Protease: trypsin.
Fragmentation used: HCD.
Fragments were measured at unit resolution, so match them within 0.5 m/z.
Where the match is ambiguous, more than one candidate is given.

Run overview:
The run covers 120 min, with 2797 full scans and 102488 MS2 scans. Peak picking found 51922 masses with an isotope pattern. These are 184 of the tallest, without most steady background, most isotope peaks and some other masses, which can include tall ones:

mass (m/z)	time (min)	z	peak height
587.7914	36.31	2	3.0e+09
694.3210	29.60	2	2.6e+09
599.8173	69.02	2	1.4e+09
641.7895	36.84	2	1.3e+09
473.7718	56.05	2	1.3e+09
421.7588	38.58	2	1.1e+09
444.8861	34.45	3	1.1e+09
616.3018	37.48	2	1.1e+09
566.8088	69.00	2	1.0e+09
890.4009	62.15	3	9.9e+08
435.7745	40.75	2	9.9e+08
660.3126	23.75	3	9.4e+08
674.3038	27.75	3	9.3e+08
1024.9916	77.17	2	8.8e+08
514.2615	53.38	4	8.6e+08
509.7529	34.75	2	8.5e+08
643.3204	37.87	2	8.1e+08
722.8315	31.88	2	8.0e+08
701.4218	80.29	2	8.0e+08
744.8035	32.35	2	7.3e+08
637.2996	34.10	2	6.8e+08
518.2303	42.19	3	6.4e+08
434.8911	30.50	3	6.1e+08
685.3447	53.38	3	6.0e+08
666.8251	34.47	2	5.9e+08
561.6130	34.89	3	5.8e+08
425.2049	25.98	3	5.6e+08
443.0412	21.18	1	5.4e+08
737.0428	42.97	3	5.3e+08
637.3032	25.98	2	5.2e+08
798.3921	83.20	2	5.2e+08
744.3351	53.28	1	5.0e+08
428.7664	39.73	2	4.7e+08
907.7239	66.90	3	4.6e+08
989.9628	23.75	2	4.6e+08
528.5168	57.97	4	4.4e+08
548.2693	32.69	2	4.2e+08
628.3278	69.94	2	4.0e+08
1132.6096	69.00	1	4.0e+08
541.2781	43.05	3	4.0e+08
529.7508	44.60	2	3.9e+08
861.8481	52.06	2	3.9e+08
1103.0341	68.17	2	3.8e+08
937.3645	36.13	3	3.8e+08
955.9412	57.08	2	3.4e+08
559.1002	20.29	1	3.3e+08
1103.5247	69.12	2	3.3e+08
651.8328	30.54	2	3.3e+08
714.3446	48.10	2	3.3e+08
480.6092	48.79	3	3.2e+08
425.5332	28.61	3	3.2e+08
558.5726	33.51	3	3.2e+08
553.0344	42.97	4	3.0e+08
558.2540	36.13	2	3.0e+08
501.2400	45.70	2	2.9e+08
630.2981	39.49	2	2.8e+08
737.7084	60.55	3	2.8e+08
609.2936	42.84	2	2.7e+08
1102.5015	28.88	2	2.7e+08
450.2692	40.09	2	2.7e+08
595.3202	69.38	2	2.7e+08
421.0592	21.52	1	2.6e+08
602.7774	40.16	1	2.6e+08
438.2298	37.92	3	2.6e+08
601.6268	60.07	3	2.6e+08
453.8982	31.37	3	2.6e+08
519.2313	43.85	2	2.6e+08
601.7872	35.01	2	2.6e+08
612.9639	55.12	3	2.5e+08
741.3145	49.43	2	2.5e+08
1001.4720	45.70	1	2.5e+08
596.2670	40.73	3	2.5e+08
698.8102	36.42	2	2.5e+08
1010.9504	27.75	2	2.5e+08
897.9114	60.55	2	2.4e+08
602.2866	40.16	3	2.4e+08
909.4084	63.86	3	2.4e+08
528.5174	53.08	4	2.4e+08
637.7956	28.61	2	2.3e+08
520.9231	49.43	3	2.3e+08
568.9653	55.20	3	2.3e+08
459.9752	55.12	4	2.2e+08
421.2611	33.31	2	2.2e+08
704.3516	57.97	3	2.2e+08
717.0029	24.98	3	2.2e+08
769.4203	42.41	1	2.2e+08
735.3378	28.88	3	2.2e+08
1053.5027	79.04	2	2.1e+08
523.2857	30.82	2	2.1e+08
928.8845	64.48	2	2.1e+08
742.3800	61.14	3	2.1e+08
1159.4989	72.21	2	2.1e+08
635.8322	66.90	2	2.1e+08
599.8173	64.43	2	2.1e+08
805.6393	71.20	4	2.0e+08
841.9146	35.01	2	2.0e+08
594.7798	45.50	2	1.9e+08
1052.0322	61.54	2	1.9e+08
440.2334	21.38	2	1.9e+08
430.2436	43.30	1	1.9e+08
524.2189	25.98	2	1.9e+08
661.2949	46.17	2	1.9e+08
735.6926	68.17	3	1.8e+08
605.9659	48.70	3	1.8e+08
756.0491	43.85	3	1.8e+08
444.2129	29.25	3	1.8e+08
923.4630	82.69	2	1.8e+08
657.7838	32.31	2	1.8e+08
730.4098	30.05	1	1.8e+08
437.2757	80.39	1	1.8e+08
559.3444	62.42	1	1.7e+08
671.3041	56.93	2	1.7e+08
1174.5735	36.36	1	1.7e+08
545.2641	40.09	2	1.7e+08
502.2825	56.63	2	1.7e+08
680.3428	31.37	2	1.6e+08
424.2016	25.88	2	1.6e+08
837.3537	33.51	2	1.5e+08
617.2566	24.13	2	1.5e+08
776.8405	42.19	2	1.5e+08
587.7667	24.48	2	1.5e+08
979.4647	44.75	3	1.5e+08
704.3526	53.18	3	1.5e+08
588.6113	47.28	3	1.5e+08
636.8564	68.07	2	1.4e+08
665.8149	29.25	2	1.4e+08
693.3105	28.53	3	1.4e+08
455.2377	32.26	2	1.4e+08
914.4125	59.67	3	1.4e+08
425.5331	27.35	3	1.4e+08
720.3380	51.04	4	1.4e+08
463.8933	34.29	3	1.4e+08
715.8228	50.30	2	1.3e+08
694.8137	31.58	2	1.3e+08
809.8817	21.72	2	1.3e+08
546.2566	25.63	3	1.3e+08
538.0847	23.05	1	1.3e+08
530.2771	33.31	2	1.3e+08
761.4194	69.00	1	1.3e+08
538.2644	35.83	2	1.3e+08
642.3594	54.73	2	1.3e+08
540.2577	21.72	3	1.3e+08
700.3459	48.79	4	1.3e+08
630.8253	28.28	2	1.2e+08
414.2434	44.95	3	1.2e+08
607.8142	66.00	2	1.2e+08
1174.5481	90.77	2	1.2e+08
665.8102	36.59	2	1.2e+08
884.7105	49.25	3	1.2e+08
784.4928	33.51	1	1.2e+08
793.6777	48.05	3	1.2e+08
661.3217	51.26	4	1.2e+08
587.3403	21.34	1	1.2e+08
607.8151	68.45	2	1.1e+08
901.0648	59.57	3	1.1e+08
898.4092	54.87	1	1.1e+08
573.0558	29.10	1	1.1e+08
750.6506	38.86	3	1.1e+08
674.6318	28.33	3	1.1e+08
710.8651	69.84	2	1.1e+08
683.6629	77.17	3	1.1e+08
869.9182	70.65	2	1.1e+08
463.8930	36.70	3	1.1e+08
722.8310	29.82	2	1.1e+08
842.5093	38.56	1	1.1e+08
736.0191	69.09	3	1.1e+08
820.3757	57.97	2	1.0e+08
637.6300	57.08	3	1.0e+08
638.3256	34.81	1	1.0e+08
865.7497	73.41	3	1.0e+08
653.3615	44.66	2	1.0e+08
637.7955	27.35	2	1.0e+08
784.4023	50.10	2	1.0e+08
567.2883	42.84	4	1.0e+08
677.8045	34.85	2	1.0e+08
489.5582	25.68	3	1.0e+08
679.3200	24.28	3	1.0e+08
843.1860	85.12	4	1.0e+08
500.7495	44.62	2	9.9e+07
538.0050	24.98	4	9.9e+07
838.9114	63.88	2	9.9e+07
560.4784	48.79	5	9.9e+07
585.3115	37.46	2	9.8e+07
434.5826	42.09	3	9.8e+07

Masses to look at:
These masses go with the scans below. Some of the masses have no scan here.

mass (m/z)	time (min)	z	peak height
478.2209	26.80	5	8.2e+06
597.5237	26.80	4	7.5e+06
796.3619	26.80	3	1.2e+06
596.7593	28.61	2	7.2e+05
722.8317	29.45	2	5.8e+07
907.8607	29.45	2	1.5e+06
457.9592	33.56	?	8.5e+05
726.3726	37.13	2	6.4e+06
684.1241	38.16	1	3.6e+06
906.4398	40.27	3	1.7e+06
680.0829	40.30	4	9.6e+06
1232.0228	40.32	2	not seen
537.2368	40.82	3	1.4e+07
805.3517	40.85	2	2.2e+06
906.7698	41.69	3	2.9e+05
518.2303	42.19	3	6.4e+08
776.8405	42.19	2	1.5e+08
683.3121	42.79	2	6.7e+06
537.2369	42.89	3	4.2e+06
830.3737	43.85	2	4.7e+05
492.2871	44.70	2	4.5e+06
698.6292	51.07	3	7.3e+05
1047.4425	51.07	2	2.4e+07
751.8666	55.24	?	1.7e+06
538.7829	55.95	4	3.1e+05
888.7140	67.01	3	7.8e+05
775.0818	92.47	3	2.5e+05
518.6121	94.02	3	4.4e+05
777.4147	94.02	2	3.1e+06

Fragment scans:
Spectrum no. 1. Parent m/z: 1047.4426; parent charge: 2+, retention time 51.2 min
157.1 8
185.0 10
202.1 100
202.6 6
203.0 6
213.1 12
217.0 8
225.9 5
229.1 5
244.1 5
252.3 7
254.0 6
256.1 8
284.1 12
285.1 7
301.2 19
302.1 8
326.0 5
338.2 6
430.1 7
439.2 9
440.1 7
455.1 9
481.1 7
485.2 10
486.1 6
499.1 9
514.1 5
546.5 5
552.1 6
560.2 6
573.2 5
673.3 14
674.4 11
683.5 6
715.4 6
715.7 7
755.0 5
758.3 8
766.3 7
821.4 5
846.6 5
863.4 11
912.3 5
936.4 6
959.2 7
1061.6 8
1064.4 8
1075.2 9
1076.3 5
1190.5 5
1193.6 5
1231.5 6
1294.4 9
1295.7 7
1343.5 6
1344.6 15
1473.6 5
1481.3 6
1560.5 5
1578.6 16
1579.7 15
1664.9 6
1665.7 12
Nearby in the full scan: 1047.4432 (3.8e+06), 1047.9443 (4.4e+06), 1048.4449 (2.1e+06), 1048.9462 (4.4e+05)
Call: SNVESPDATEEDFTSHIES
Probability correct: 99%
What each peak is:
m/z 202.1: b2
m/z 301.2: b3
m/z 673.3: y6
m/z 284.1: b3-NH3
m/z 185.0: b2-NH3
m/z 485.2: y4
m/z 499.1: b5-H2O
m/z 1294.4: y11
m/z 217.0: y2-H2O
m/z 1064.4: y9
m/z 430.1: b4
m/z 683.5: y12++

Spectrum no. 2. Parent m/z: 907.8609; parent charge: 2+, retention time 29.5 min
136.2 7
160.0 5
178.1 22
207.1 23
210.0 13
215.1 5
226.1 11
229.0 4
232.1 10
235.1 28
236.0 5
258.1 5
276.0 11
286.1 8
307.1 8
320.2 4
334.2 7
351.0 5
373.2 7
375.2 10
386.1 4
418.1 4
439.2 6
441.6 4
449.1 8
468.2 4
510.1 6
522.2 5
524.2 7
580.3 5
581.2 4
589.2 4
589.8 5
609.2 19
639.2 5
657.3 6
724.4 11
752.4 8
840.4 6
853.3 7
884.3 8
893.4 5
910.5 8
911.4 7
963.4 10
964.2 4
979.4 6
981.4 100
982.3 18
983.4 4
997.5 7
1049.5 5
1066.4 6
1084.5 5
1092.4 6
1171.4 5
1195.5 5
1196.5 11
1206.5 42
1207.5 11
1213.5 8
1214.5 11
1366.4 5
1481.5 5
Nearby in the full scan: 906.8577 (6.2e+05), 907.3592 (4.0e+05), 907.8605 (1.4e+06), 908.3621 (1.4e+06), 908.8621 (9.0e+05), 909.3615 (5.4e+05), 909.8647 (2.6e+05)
Call: YAVDC(+57.02)PQPC(+57.02)DSSQC(+57.02)K
Probability correct: 99%
What each peak is:
m/z 981.4: y8
m/z 1206.5: y10
m/z 235.1: b2
m/z 207.1: a2
m/z 609.2: b5 or y5
m/z 982.3: y8 13C
m/z 1207.5: y10 13C
m/z 724.4: y6
m/z 963.4: y8-H2O
m/z 884.3: y7
m/z 449.1: b4
m/z 307.1: y2
m/z 334.2: b3
m/z 1092.4: y9-NH3
m/z 522.2: y4
m/z 1366.4: y11
m/z 1481.5: y12
m/z 418.1: y3-NH3
m/z 964.2: y8-H2O 13C

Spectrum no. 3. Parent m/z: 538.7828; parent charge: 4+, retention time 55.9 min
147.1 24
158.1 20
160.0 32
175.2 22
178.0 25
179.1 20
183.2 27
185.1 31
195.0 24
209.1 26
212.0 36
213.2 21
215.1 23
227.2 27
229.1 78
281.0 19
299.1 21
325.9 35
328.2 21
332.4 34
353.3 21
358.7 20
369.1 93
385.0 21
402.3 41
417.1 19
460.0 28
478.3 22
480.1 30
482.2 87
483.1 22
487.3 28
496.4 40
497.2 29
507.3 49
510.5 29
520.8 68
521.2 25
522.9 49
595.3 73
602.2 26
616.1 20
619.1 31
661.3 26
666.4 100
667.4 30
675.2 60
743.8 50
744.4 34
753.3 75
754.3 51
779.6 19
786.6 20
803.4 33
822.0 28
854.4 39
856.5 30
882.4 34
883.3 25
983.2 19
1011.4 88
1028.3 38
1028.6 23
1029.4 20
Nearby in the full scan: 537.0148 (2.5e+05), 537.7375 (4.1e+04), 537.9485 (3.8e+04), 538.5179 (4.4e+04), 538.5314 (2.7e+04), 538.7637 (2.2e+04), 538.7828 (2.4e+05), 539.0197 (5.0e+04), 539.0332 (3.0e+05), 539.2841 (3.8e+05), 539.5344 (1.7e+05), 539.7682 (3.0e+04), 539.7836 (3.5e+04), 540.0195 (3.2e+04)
Call: C(+39.99)LPRQDEEKPLHALLHGR
Probability correct: 70%
What each peak is:
m/z 666.4: y6
m/z 369.1: y3
m/z 1011.4: b8
m/z 482.2: y4
m/z 229.1: a2
m/z 753.3: b6
m/z 595.3: y5
m/z 675.2: b11++
m/z 743.8: b12++
m/z 507.3: y9++
m/z 402.3: y7++
m/z 496.4: b12+++
m/z 882.4: b7
m/z 803.4: y7
m/z 185.1: y3++
m/z 619.1: b10++
m/z 667.4: y6 13C
m/z 822.0: y14++
m/z 215.1: y2-NH3
m/z 483.1: y4 13C
m/z 175.2: y1
m/z 158.1: y1-NH3
m/z 779.6: b13++

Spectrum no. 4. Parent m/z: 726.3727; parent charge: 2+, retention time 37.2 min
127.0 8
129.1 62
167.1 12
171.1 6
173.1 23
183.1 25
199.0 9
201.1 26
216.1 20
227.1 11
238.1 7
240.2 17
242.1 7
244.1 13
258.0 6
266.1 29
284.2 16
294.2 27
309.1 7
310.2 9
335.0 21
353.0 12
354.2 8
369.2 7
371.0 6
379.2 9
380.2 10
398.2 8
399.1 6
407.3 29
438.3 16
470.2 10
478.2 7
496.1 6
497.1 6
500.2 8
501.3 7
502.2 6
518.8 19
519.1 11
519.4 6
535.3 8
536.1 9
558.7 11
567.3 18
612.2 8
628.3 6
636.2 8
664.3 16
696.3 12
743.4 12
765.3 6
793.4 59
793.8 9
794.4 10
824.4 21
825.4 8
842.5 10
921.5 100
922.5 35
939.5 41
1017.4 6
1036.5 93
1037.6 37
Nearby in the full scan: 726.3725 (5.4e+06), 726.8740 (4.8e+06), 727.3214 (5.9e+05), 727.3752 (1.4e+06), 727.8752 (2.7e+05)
Call: EATNPPVIQEEKP
Probability correct: 99%
What each peak is:
m/z 1036.5: y9
m/z 939.5: y8
m/z 1037.6: y9 13C
m/z 201.1: b2
m/z 183.1: b2-H2O
m/z 173.1: a2
m/z 824.4: y7-H2O
m/z 518.8: y9++
m/z 284.2: b3-H2O
m/z 244.1: y2
m/z 743.4: y6
m/z 227.1: y2-NH3
m/z 842.5: y7
m/z 470.2: y8++
m/z 398.2: b4-H2O
m/z 612.2: y5-H2O
m/z 496.1: b5-NH3

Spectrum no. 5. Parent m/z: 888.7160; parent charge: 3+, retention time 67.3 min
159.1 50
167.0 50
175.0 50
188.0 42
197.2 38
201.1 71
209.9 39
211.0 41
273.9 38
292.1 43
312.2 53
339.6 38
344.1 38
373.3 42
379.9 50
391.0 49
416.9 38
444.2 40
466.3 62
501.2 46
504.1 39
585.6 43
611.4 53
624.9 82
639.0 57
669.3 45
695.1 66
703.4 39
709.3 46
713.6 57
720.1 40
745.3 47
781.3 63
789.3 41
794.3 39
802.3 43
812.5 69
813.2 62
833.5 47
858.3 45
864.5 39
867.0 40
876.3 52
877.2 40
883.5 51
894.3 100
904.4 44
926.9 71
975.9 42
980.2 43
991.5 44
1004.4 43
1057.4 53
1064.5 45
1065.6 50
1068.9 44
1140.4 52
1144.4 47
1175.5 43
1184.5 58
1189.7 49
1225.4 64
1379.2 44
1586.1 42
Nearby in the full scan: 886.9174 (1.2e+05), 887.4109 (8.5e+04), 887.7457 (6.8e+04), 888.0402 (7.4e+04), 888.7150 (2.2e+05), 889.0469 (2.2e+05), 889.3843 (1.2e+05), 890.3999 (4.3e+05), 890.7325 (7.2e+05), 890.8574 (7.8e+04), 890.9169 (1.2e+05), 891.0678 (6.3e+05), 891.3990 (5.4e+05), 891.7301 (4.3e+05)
Call: NDDHWIIDTDYETYAVQYSC(+57.02)R
Probability correct: 70%
What each peak is:
m/z 894.3: b7
m/z 926.9: b15++
m/z 812.5: y6
m/z 695.1: b11++
m/z 1225.4: b10
m/z 781.3: b6
m/z 639.0: y10++
m/z 883.5: y7
m/z 159.1: immonium W
m/z 175.0: y1

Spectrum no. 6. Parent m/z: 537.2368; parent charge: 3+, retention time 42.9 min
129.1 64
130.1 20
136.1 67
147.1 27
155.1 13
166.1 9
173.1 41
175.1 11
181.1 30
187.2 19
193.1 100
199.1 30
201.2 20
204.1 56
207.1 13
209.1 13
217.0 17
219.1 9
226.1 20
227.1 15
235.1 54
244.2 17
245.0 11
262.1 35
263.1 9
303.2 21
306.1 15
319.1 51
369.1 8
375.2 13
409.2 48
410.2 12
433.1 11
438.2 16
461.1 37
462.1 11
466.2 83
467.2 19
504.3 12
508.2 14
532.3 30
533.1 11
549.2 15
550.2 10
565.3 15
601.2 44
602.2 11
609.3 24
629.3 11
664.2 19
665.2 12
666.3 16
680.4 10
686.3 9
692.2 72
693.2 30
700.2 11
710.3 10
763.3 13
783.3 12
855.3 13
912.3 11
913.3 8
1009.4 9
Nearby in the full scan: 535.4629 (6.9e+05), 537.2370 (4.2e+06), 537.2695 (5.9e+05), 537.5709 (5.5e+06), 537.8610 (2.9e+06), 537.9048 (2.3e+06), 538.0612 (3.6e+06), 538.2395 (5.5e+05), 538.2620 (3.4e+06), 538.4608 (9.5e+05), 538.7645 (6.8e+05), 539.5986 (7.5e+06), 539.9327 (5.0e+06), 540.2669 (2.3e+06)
Call: EDPHAC(+57.02)YATVFD(+57.02)K
Probability correct: 40%
What each peak is:
m/z 466.2: y3
m/z 136.1: immonium Y
m/z 129.1: y1-H2O
m/z 319.1: y2
m/z 461.1: b4-H2O
m/z 532.3: b5-H2O
m/z 147.1: y1
m/z 467.2: y3 13C
m/z 217.0: a2
m/z 666.3: y5
m/z 565.3: y4
m/z 462.1: b4-H2O 13C
m/z 533.1: b5-H2O 13C
m/z 710.3: b6
m/z 369.1: y6++

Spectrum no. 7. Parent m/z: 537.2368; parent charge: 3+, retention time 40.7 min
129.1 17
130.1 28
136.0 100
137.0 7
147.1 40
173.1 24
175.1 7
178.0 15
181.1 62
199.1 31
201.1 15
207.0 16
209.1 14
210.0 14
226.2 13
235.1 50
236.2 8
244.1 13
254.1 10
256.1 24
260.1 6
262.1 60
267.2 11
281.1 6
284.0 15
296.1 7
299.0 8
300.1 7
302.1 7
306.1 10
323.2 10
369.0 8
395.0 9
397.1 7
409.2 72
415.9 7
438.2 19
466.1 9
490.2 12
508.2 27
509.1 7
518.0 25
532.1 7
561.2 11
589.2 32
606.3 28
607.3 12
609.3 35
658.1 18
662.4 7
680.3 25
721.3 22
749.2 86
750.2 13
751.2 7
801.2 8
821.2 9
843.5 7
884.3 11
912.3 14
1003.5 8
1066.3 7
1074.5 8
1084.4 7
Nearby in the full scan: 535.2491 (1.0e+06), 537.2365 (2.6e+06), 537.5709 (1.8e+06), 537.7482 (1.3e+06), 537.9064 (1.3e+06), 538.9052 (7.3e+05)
Call: (+57.02)-EDPHAC(+57.02)YATVFDK
Probability correct: 45%
Also possible: E(+57.02)DPHAC(+57.02)YATVFDK, 25%
What each peak is, assuming the first:
m/z 136.0: immonium Y
m/z 749.2: b6-H2O
m/z 409.2: y3
m/z 262.1: y2
m/z 147.1: y1
m/z 609.3: y5
m/z 589.2: b5-H2O
m/z 606.3: y10++
m/z 130.1: y1-NH3
m/z 508.2: y4
m/z 680.3: y6
m/z 129.1: y1-H2O
m/z 284.0: b2-H2O
m/z 912.3: b7-H2O
m/z 750.2: b6-H2O 13C
m/z 244.1: y2-H2O
m/z 490.2: y4-H2O
m/z 466.1: b7++
m/z 1074.5: y9
m/z 1003.5: y8
m/z 509.1: y4 13C
m/z 1084.4: b9-H2O
m/z 662.4: y6-H2O
m/z 302.1: b2
m/z 843.5: y7

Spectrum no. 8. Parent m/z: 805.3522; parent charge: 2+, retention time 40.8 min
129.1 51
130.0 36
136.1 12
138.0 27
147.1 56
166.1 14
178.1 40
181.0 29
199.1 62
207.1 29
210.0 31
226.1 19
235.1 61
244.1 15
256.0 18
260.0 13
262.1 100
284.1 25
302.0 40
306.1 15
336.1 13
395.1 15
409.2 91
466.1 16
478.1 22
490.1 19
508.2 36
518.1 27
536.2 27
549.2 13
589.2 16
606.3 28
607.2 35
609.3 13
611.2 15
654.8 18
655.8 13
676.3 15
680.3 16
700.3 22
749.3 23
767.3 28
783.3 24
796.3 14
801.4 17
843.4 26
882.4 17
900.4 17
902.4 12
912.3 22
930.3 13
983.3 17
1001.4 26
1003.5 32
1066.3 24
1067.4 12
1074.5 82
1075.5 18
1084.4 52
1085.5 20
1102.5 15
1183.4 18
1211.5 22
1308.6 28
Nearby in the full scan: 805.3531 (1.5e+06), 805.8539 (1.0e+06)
Call: (+57.02)-EDPHAC(+57.02)YATVFDK
Probability correct: 40%
Also possible: E(+57.02)DPHAC(+57.02)YATVFDK, 20%; ED(+57.02)PHAC(+57.02)YATVFDK, 10%
What each peak is, assuming the first:
m/z 262.1: y2
m/z 409.2: y3
m/z 1074.5: y9
m/z 147.1: y1
m/z 1084.4: b9-H2O
m/z 129.1: y1-H2O
m/z 302.0: b2
m/z 508.2: y4
m/z 607.2: b5
m/z 1003.5: y8
m/z 1308.6: y11
m/z 606.3: y10++
m/z 767.3: b6
m/z 518.1: b4-H2O
m/z 536.2: b4
m/z 1001.4: b8
m/z 843.4: y7
m/z 284.1: b2-H2O
m/z 749.3: b6-H2O
m/z 1211.5: y10
m/z 912.3: b7-H2O
m/z 1085.5: b9-H2O 13C
m/z 654.8: y11++
m/z 1075.5: y9 13C
m/z 1183.4: b10-H2O
m/z 983.3: b8-H2O
m/z 589.2: b5-H2O
m/z 680.3: y6
m/z 244.1: y2-H2O
m/z 1102.5: b9
m/z 796.3: parent-H2O++
m/z 930.3: b7
m/z 609.3: y5
m/z 136.1: immonium Y
m/z 902.4: a7

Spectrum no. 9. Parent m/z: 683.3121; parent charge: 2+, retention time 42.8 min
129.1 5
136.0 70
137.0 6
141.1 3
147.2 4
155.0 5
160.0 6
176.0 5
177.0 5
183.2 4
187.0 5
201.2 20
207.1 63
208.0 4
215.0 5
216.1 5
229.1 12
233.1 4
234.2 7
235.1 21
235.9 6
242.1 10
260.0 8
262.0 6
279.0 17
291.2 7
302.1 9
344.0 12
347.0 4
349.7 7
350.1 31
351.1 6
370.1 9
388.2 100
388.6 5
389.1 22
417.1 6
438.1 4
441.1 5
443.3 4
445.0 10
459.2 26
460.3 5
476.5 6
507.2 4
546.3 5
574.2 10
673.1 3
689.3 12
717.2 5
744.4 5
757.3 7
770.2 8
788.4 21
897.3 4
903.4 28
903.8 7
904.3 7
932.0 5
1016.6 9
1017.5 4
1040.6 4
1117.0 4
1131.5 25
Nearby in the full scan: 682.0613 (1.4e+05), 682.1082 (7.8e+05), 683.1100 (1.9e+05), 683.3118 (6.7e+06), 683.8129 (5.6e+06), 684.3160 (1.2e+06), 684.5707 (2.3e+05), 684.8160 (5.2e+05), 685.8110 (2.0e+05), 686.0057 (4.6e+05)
Call: AYDLDVDDAPGSK
Probability correct: 99%
What each peak is:
m/z 388.2: y4
m/z 136.0: immonium Y
m/z 207.1: a2
m/z 350.1: b3
m/z 903.4: y9
m/z 459.2: y5
m/z 1131.5: y11
m/z 788.4: y8
m/z 235.1: b2
m/z 689.3: y7
m/z 574.2: y6
m/z 1016.6: y10
m/z 370.1: y4-H2O
m/z 291.2: y3
m/z 234.2: y2
m/z 351.1: b3 13C
m/z 460.3: y5 13C
m/z 216.1: y2-H2O
m/z 441.1: y5-H2O
m/z 129.1: y1-H2O
m/z 147.2: y1
m/z 1017.5: y10 13C

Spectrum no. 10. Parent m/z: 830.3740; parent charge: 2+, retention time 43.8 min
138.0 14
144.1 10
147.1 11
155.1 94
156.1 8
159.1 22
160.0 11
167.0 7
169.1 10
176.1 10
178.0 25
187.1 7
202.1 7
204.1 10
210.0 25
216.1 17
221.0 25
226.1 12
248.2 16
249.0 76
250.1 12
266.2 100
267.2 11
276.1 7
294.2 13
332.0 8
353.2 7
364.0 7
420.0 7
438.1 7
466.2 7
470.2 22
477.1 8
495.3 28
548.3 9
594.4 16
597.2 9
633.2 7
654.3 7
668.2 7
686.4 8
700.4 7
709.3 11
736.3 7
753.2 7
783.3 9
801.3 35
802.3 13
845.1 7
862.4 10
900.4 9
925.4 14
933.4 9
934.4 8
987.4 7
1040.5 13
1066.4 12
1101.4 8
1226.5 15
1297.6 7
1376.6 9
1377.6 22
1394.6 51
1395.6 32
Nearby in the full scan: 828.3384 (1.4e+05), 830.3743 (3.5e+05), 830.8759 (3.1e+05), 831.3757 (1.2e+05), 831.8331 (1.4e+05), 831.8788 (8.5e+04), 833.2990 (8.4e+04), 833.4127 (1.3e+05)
Call: HQPAWDSEDVSNFK
Probability correct: 99%
What each peak is:
m/z 266.2: b2
m/z 249.0: b2-NH3
m/z 1394.6: y12
m/z 1395.6: y12 13C
m/z 495.3: y4
m/z 159.1: immonium W
m/z 1377.6: y12-NH3
m/z 594.4: y5
m/z 248.2: b2-H2O
m/z 1226.5: y10
m/z 925.4: y8
m/z 1040.5: y9
m/z 294.2: y2
m/z 1066.4: b9
m/z 147.1: y1
m/z 709.3: y6
m/z 1376.6: y12-H2O
m/z 933.4: b8-H2O
m/z 477.1: y4-H2O
m/z 1297.6: y11
m/z 276.1: y2-H2O

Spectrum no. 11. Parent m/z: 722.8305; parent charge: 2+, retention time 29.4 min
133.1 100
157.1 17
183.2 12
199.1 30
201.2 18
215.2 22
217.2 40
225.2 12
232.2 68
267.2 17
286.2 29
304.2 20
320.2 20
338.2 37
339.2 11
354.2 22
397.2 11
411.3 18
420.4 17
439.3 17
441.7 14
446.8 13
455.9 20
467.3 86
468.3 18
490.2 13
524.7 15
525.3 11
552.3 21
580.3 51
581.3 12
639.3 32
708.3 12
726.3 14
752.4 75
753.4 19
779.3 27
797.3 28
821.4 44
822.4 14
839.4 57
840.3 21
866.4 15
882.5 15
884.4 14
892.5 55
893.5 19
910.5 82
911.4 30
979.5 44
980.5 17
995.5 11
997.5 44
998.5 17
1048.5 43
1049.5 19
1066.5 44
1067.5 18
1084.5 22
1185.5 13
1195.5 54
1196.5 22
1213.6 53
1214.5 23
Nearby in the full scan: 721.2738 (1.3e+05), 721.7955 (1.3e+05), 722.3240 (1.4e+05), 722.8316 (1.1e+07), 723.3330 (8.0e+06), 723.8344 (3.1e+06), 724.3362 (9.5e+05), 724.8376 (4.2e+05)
Call: ISHELD(+57.02)SASSEVN
Probability correct: 75%
What each peak is:
m/z 133.1: y1
m/z 467.3: b4
m/z 910.5: b8
m/z 752.4: b6
m/z 232.2: y2
m/z 839.4: b7
m/z 892.5: b8-H2O
m/z 1195.5: b11-H2O
m/z 1213.6: b11
m/z 580.3: b5
m/z 821.4: b7-H2O
m/z 997.5: b9
m/z 1066.5: b10-H2O
m/z 979.5: b9-H2O
m/z 338.2: b3
m/z 911.4: b8 13C
m/z 1214.5: b11 13C
m/z 1196.5: b11-H2O 13C
m/z 215.2: y2-NH3
m/z 1084.5: b10
m/z 552.3: a5
m/z 840.3: b7 13C
m/z 455.9: b8++
m/z 320.2: b3-H2O
m/z 893.5: b8-H2O 13C
m/z 753.4: b6 13C
m/z 1067.5: b10-H2O 13C
m/z 468.3: b4 13C
m/z 201.2: b2
m/z 980.5: b9-H2O 13C
m/z 439.3: a4
m/z 998.5: b9 13C
m/z 420.4: b7++
m/z 882.5: a8
m/z 822.4: b7-H2O 13C
m/z 1185.5: a11
m/z 183.2: b2-H2O
m/z 581.3: b5 13C

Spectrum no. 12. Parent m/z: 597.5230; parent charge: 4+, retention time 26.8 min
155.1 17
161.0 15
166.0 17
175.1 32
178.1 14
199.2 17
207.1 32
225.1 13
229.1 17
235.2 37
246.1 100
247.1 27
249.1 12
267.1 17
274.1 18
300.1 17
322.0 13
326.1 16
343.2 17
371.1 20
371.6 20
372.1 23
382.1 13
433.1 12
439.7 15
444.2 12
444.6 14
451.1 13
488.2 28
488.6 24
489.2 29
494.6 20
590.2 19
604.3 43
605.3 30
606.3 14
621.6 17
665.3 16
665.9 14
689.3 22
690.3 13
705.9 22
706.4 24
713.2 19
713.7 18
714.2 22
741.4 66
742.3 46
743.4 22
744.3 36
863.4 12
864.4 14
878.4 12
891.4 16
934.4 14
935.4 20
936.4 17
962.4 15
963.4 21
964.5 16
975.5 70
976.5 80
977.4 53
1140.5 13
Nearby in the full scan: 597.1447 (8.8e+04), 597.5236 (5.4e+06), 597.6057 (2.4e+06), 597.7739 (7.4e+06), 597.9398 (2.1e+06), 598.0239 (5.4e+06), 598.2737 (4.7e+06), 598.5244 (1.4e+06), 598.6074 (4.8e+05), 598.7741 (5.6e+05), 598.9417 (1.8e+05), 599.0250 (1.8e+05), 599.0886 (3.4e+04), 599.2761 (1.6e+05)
Call: C(+57.02)IC(+57.02)RPGFAPSHEPHHC(+57.02)TPAR
Probability correct: 99%
What each peak is:
m/z 246.1: y2
m/z 975.5: y8
m/z 741.4: y6
m/z 604.3: y5
m/z 744.3: b6
m/z 175.1: y1
m/z 488.2: y8++
m/z 963.4: b16-H2O++
m/z 713.2: y12++
m/z 590.2: b4
m/z 274.1: b2
m/z 621.6: y10++
m/z 343.2: y3
m/z 229.1: y2-NH3
m/z 891.4: b7
m/z 326.1: y3-NH3
m/z 665.3: y11++
m/z 439.7: y7++
m/z 962.4: b8
m/z 934.4: a8
m/z 863.4: a7
m/z 444.2: y4
m/z 878.4: y7

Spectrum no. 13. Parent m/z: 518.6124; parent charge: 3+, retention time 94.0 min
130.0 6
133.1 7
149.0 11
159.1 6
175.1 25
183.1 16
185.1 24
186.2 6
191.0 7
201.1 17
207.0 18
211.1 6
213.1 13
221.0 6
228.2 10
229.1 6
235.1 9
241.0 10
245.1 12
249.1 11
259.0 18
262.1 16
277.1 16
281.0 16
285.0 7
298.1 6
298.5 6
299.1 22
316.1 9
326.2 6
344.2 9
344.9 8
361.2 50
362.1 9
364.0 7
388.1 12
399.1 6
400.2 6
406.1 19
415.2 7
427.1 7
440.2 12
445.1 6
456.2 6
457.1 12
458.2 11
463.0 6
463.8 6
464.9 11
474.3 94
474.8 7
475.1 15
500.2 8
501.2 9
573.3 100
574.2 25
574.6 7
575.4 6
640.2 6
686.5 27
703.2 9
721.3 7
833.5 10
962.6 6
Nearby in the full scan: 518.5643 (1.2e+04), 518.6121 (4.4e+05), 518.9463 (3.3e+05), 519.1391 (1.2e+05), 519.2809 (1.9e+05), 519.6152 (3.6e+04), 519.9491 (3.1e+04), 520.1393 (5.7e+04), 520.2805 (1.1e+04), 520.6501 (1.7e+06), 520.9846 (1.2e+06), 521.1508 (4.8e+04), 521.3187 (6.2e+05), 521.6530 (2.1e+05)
Call: EVSFEEFIVLVSR
Probability correct: 99%
What each peak is:
m/z 573.3: y5
m/z 474.3: y4
m/z 361.2: y3
m/z 686.5: y6
m/z 175.1: y1
m/z 574.2: y5 13C
m/z 201.1: a2
m/z 262.1: y2
m/z 245.1: y2-NH3
m/z 833.5: y7
m/z 362.1: y3 13C
m/z 344.2: y3-NH3 or y6++
m/z 316.1: b3
m/z 721.3: b6
m/z 962.6: y8
m/z 298.1: b3-H2O
m/z 211.1: b2-H2O

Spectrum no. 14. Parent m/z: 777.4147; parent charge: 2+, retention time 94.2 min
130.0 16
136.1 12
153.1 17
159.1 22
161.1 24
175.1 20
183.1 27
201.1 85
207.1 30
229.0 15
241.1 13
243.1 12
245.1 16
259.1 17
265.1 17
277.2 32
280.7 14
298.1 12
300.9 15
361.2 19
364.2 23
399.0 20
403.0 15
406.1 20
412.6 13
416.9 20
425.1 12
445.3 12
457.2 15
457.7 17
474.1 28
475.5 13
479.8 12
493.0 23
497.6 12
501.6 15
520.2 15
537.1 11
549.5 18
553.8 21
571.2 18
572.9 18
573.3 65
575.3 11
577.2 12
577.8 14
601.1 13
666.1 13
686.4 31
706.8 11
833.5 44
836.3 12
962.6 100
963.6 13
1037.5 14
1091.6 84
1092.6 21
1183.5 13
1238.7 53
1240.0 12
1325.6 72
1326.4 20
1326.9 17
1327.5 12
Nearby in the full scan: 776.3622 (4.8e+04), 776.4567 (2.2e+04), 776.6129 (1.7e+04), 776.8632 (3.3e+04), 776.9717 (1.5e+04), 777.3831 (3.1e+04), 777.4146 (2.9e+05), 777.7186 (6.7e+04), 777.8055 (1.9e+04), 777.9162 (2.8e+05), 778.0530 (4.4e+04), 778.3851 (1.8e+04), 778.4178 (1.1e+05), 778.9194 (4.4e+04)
The same neutral mass as scan 13, in a different charge state and at about the same time. Recurring here: that scan's y1, y3, y4, y5, y6, y7 and y8.
Call: EVSFEEFIVLVSR
Probability correct: 99%
What each peak is:
m/z 962.6: y8
m/z 201.1: a2
m/z 1091.6: y9
m/z 1325.6: y11
m/z 573.3: y5
m/z 1238.7: y10
m/z 833.5: y7
m/z 686.4: y6
m/z 474.1: y4
m/z 1092.6: y9 13C
m/z 175.1: y1
m/z 361.2: y3
m/z 245.1: y2-NH3
m/z 457.2: y4-NH3
m/z 229.0: b2
m/z 963.6: y8 13C
m/z 298.1: b3-H2O
m/z 445.3: b4-H2O

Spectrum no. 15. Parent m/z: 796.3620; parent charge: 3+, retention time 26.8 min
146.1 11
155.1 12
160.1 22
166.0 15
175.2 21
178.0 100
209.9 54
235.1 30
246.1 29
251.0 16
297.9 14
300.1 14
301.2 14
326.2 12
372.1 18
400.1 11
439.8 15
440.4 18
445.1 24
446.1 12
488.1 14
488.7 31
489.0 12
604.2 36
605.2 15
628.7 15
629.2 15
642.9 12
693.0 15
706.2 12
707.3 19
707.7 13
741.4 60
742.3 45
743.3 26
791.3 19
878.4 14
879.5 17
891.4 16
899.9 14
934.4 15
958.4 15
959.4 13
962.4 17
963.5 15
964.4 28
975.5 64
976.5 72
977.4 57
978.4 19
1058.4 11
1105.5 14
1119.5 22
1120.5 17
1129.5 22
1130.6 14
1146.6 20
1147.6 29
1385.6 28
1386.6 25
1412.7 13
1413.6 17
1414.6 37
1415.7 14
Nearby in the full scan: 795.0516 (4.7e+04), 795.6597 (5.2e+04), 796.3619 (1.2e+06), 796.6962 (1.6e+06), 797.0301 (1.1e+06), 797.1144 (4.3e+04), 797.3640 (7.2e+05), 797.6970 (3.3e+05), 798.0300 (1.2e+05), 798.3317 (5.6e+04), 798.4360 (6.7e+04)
The same neutral mass as scan 12, in a different charge state and at about the same time. The peaks in common include scan 12's b7, b8, y1, y5, y6, y7, y7++ and y8.
Call: C(+57.02)IC(+57.02)RPGFAPSHEPHHC(+57.02)TPAR
Probability correct: 99%
What each peak is:
m/z 975.5: y8
m/z 741.4: y6
m/z 604.2: y5
m/z 488.7: y8++
m/z 246.1: y2 or a2
m/z 175.2: y1
m/z 1146.6: b10
m/z 707.3: b12++
m/z 962.4: b8
m/z 891.4: b7
m/z 439.8: y7++
m/z 605.2: y5 13C
m/z 958.4: y8-NH3
m/z 878.4: y7
m/z 899.9: y16++
m/z 1412.7: b12
m/z 326.2: y3-NH3

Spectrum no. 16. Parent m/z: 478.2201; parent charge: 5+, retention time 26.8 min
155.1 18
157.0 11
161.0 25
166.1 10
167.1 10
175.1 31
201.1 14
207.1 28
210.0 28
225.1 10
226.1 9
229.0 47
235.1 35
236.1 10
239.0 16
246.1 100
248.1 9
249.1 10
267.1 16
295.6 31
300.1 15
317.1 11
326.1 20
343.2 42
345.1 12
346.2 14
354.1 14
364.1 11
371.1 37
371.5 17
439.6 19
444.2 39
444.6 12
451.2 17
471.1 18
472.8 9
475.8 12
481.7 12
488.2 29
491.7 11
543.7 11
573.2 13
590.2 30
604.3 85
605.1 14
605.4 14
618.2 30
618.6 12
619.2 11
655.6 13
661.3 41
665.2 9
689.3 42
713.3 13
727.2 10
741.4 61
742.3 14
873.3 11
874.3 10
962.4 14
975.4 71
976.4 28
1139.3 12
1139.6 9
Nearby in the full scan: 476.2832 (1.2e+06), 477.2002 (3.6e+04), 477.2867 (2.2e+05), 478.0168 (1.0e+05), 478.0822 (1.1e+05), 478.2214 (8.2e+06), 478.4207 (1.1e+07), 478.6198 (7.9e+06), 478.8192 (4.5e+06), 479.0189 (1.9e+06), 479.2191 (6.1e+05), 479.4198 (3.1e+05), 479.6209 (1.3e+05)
The same neutral mass as scan 15, at another charge and at about the same time. Recurring here: scan 15's b8, y1, y5, y6 and y8.
Call: C(+57.02)IC(+57.02)RPGFAPSHEPHHC(+57.02)TPAR
Probability correct: 99%
What each peak is:
m/z 246.1: y2 or a2
m/z 604.3: y5
m/z 975.4: y8
m/z 741.4: y6
m/z 343.2: y3
m/z 444.2: y4
m/z 371.1: y6++
m/z 175.1: y1
m/z 295.6: b4++
m/z 590.2: b4
m/z 488.2: y8++
m/z 976.4: y8 13C
m/z 326.1: y3-NH3
m/z 962.4: b8
m/z 742.3: y6 13C
m/z 573.2: b4-NH3
m/z 713.3: y12++
m/z 481.7: b8++
m/z 873.3: b7-H2O

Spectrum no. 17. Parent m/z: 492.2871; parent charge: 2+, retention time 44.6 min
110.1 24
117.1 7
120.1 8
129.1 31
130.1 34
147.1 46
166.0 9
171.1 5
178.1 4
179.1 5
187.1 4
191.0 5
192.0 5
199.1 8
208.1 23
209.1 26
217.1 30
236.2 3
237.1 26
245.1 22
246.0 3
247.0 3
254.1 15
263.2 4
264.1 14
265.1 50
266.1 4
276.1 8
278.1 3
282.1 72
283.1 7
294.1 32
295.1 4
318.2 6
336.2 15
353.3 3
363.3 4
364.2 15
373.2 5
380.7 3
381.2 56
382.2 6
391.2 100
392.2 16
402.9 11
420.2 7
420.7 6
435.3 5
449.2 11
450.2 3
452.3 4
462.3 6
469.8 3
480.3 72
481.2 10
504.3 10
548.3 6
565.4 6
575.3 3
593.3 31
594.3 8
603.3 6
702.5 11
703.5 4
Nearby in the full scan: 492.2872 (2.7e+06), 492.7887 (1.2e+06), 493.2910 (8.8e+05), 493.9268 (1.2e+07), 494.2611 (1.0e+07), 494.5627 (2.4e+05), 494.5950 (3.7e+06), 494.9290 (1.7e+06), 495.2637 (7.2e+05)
Call: (+57.02)-SHVVIPFK
Probability correct: 65%
Also possible: SH(+57.02)VVIPFK, 10%
What each peak is, assuming the first:
m/z 391.2: y3
m/z 282.1: b2
m/z 480.3: b4
m/z 381.2: b3
m/z 147.1: y1
m/z 130.1: y1-NH3
m/z 294.1: y2
m/z 129.1: y1-H2O
m/z 593.3: b5
m/z 110.1: immonium H
m/z 392.2: y3 13C
m/z 364.2: b3-NH3
m/z 254.1: a2
m/z 264.1: b2-H2O
m/z 702.5: y6
m/z 481.2: b4 13C
m/z 504.3: y4
m/z 594.3: b5 13C
m/z 276.1: y2-H2O
m/z 120.1: immonium F
m/z 117.1: a1
m/z 420.2: y7++
m/z 382.2: b3 13C
m/z 603.3: y5
m/z 565.4: a5
m/z 462.3: b4-H2O
m/z 373.2: y3-H2O
m/z 363.3: b3-H2O
m/z 452.3: a4
m/z 703.5: y6 13C
m/z 575.3: b5-H2O

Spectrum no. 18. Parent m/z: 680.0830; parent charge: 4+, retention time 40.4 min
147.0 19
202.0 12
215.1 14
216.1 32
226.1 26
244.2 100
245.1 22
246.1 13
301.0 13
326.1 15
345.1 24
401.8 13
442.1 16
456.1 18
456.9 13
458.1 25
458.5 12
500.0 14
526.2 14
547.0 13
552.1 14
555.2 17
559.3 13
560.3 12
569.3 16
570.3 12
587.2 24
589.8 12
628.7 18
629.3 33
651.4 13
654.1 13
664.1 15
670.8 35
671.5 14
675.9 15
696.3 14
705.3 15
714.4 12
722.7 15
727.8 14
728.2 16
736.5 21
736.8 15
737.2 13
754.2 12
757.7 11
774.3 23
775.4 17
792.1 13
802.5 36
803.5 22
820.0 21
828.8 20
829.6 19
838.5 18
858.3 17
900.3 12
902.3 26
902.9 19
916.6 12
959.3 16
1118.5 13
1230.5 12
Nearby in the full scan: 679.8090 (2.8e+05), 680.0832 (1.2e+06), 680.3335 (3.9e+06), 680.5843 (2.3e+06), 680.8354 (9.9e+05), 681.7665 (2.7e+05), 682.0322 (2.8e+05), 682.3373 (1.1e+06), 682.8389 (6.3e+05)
Call: KTSQLTDHSEETNSDELSKELTPK
Probability correct: 99%
What each peak is:
m/z 244.2: y2
m/z 802.5: y7
m/z 629.3: b11++
m/z 902.3: b16++
m/z 458.1: y4 or y8++
m/z 587.2: y5
m/z 345.1: y3
m/z 774.3: b7
m/z 803.5: y7 13C
m/z 736.5: b13++
m/z 147.0: y1
m/z 569.3: y5-H2O
m/z 500.0: b9++
m/z 401.8: y7++
m/z 202.0: a2

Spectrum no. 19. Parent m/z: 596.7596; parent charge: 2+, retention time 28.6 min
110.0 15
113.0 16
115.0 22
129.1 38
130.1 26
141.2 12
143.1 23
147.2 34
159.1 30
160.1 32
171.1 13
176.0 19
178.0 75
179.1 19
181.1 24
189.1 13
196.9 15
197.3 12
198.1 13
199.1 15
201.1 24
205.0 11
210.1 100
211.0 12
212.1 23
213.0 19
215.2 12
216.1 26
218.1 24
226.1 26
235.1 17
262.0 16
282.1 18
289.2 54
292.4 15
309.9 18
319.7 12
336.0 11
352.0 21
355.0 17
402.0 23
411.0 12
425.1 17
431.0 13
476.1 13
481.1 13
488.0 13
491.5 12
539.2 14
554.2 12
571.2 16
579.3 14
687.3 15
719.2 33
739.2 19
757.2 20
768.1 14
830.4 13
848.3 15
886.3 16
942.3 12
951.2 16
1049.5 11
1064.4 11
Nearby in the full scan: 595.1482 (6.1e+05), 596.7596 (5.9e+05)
Call: QDTEDWEAAK
Probability correct: 99%
What each peak is:
m/z 289.2: y3
m/z 129.1: y1-H2O
m/z 147.2: y1
m/z 719.2: y6
m/z 159.1: immonium W
m/z 216.1: a2
m/z 226.1: b2-H2O
m/z 218.1: y2
m/z 201.1: y2-NH3
m/z 757.2: b6-H2O
m/z 886.3: b7-H2O
m/z 571.2: b5-H2O
m/z 848.3: y7
m/z 830.4: y7-H2O
m/z 1064.4: y9

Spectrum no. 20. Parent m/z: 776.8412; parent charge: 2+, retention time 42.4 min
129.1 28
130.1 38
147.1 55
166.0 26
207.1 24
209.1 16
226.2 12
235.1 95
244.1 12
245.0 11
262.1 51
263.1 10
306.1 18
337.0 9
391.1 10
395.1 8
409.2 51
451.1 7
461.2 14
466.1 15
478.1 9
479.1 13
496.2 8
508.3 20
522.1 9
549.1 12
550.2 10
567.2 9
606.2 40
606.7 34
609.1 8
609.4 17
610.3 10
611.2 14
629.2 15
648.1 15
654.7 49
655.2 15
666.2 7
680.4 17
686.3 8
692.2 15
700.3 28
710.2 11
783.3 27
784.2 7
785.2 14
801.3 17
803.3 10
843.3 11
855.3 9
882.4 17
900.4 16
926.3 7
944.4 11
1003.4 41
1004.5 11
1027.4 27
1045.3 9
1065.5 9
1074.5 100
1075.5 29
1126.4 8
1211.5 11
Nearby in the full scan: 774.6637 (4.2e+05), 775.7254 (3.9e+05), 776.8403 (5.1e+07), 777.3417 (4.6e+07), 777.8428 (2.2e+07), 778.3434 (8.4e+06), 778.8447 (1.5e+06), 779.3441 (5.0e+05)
Call: EDPHAC(+57.02)YATVFDK
Probability correct: 99%
What each peak is:
m/z 1074.5: y9
m/z 147.1: y1
m/z 409.2: y3
m/z 262.1: y2
m/z 654.7: y11++
m/z 1003.4: y8
m/z 606.2: y10++
m/z 130.1: y1-NH3
m/z 1075.5: y9 13C
m/z 129.1: y1-H2O
m/z 1027.4: b9-H2O
m/z 508.3: y4
m/z 680.4: y6
m/z 609.4: y5
m/z 692.2: b6-H2O
m/z 461.2: b4-H2O
m/z 479.1: b4
m/z 944.4: b8
m/z 1211.5: y10
m/z 710.2: b6
m/z 245.0: b2
m/z 843.3: y7
m/z 1004.5: y8 13C
m/z 550.2: b5
m/z 391.1: y3-H2O
m/z 855.3: b7-H2O
m/z 1045.3: b9
m/z 1126.4: b10-H2O
m/z 451.1: a4
m/z 926.3: b8-H2O

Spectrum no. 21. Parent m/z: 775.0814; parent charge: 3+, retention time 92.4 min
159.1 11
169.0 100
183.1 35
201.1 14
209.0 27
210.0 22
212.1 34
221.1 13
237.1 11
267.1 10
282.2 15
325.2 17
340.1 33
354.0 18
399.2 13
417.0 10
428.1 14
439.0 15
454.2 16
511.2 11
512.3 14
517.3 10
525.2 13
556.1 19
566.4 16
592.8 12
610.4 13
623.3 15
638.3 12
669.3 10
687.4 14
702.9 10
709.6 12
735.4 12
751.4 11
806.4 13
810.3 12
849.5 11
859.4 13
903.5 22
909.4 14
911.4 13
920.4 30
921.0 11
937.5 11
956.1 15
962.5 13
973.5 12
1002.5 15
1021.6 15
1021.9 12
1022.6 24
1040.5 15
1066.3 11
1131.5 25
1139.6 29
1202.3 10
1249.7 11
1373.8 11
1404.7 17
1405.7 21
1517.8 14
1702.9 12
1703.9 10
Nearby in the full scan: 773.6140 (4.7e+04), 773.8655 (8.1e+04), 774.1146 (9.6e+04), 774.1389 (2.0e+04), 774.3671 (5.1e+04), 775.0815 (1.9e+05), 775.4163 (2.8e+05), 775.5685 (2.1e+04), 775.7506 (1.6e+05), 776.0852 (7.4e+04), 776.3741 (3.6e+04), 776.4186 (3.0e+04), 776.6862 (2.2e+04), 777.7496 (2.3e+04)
Call: APLPNLEALHQVEIELSEHAL
Probability correct: 99%
What each peak is:
m/z 169.0: b2
m/z 340.1: y3
m/z 1139.6: y10
m/z 1022.6: y9-H2O
m/z 556.1: y5
m/z 1404.7: y12
m/z 1021.6: y18++
m/z 282.2: b3
m/z 1040.5: y9
m/z 1517.8: y13
m/z 911.4: y8
m/z 806.4: b8
m/z 859.4: y15++
m/z 735.4: b7
m/z 592.8: b11++
m/z 669.3: y6
m/z 702.9: y12++

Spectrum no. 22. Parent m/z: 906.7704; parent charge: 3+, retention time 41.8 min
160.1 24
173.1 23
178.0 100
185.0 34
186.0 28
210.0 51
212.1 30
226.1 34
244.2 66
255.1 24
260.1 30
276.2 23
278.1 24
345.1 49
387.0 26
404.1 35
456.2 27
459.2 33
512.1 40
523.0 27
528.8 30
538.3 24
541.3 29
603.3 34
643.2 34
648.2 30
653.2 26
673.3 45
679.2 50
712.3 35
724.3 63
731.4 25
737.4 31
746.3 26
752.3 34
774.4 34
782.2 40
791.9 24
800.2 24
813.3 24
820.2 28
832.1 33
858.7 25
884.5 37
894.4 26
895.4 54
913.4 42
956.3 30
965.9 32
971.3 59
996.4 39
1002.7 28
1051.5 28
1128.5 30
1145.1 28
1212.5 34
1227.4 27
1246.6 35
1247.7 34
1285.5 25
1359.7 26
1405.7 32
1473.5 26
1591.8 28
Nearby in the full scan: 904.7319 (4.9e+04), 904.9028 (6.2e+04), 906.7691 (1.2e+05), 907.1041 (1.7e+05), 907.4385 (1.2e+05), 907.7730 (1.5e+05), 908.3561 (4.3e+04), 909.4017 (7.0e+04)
Against scan 18, this peptide measures about 0.99 Da heavier. Shared peaks include scan 18's b7, y2 and y3.
Call: KTSQLTDHSEETN(+0.98)SDELSKELTPK
Probability correct: 60%
Also possible: KTSQ(+0.98)LTDHSEETNSDELSKELTPK, 10%
What each peak is, assuming the first:
m/z 244.2: y2
m/z 679.2: b12++
m/z 345.1: y3
m/z 1246.6: y11
m/z 226.1: y2-H2O
m/z 603.3: y16+++
m/z 1247.7: y11 13C
m/z 774.4: b7
m/z 212.1: b2-H2O
m/z 541.3: b5-NH3
m/z 1591.8: y14
m/z 1002.7: b18++
m/z 456.2: b8++
m/z 523.0: y9++
m/z 894.4: b8-NH3
m/z 746.3: a7
m/z 173.1: y3++

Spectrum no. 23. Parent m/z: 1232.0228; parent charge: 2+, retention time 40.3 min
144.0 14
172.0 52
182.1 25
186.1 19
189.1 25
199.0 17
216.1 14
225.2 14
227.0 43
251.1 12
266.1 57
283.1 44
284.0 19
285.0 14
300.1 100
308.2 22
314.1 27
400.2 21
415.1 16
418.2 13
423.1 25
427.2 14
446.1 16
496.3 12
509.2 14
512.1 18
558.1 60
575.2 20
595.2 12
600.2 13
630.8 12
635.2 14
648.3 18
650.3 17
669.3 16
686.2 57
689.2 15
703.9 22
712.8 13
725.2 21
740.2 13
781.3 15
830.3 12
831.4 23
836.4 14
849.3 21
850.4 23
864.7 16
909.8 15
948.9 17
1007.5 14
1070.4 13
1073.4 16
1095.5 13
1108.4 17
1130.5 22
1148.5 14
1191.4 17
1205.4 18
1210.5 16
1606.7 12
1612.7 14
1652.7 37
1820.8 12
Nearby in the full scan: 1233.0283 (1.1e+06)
Call: NGQPESEDKYGTTTSQLDADGSY
Probability correct: 90%
What each peak is:
m/z 300.1: b3
m/z 172.0: b2
m/z 283.1: b3-NH3
m/z 423.1: y4-H2O
m/z 182.1: y1
m/z 850.4: y8-H2O
m/z 308.2: y3-H2O
m/z 1130.5: b10-H2O
m/z 725.2: b7-NH3
m/z 1205.4: b11
m/z 512.1: y5
m/z 144.0: a2
m/z 1148.5: b10
m/z 509.2: b5-NH3
m/z 740.2: y7
m/z 1606.7: y15
m/z 251.1: y2-H2O
m/z 595.2: b6-H2O

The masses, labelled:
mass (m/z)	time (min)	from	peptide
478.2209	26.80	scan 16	C(+57.02)IC(+57.02)RPGFAPSHEPHHC(+57.02)TPAR
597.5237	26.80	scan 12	C(+57.02)IC(+57.02)RPGFAPSHEPHHC(+57.02)TPAR
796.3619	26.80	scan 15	C(+57.02)IC(+57.02)RPGFAPSHEPHHC(+57.02)TPAR
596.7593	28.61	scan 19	QDTEDWEAAK
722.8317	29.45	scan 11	ISHELD(+57.02)SASSEVN (uncertain)
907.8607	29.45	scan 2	YAVDC(+57.02)PQPC(+57.02)DSSQC(+57.02)K
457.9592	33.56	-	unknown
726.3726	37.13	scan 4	EATNPPVIQEEKP
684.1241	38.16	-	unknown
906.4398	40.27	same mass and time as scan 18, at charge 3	KTSQLTDHSEETNSDELSKELTPK
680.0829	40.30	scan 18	KTSQLTDHSEETNSDELSKELTPK
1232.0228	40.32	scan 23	NGQPESEDKYGTTTSQLDADGSY
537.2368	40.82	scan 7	(+57.02)-EDPHAC(+57.02)YATVFDK (only a guess)
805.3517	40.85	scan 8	(+57.02)-EDPHAC(+57.02)YATVFDK (only a guess)
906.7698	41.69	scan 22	KTSQLTDHSEETN(+0.98)SDELSKELTPK (uncertain)
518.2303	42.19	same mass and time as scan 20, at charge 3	EDPHAC(+57.02)YATVFDK
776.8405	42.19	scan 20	EDPHAC(+57.02)YATVFDK
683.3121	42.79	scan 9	AYDLDVDDAPGSK
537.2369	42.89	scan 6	EDPHAC(+57.02)YATVFD(+57.02)K (only a guess)
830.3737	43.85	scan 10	HQPAWDSEDVSNFK
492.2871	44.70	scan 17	(+57.02)-SHVVIPFK (uncertain)
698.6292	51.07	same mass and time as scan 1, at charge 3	SNVESPDATEEDFTSHIES
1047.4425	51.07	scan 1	SNVESPDATEEDFTSHIES
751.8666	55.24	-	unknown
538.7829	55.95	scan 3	C(+39.99)LPRQDEEKPLHALLHGR (uncertain)
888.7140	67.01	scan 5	NDDHWIIDTDYETYAVQYSC(+57.02)R (uncertain)
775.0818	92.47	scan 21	APLPNLEALHQVEIELSEHAL
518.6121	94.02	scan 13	EVSFEEFIVLVSR
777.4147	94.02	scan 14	EVSFEEFIVLVSR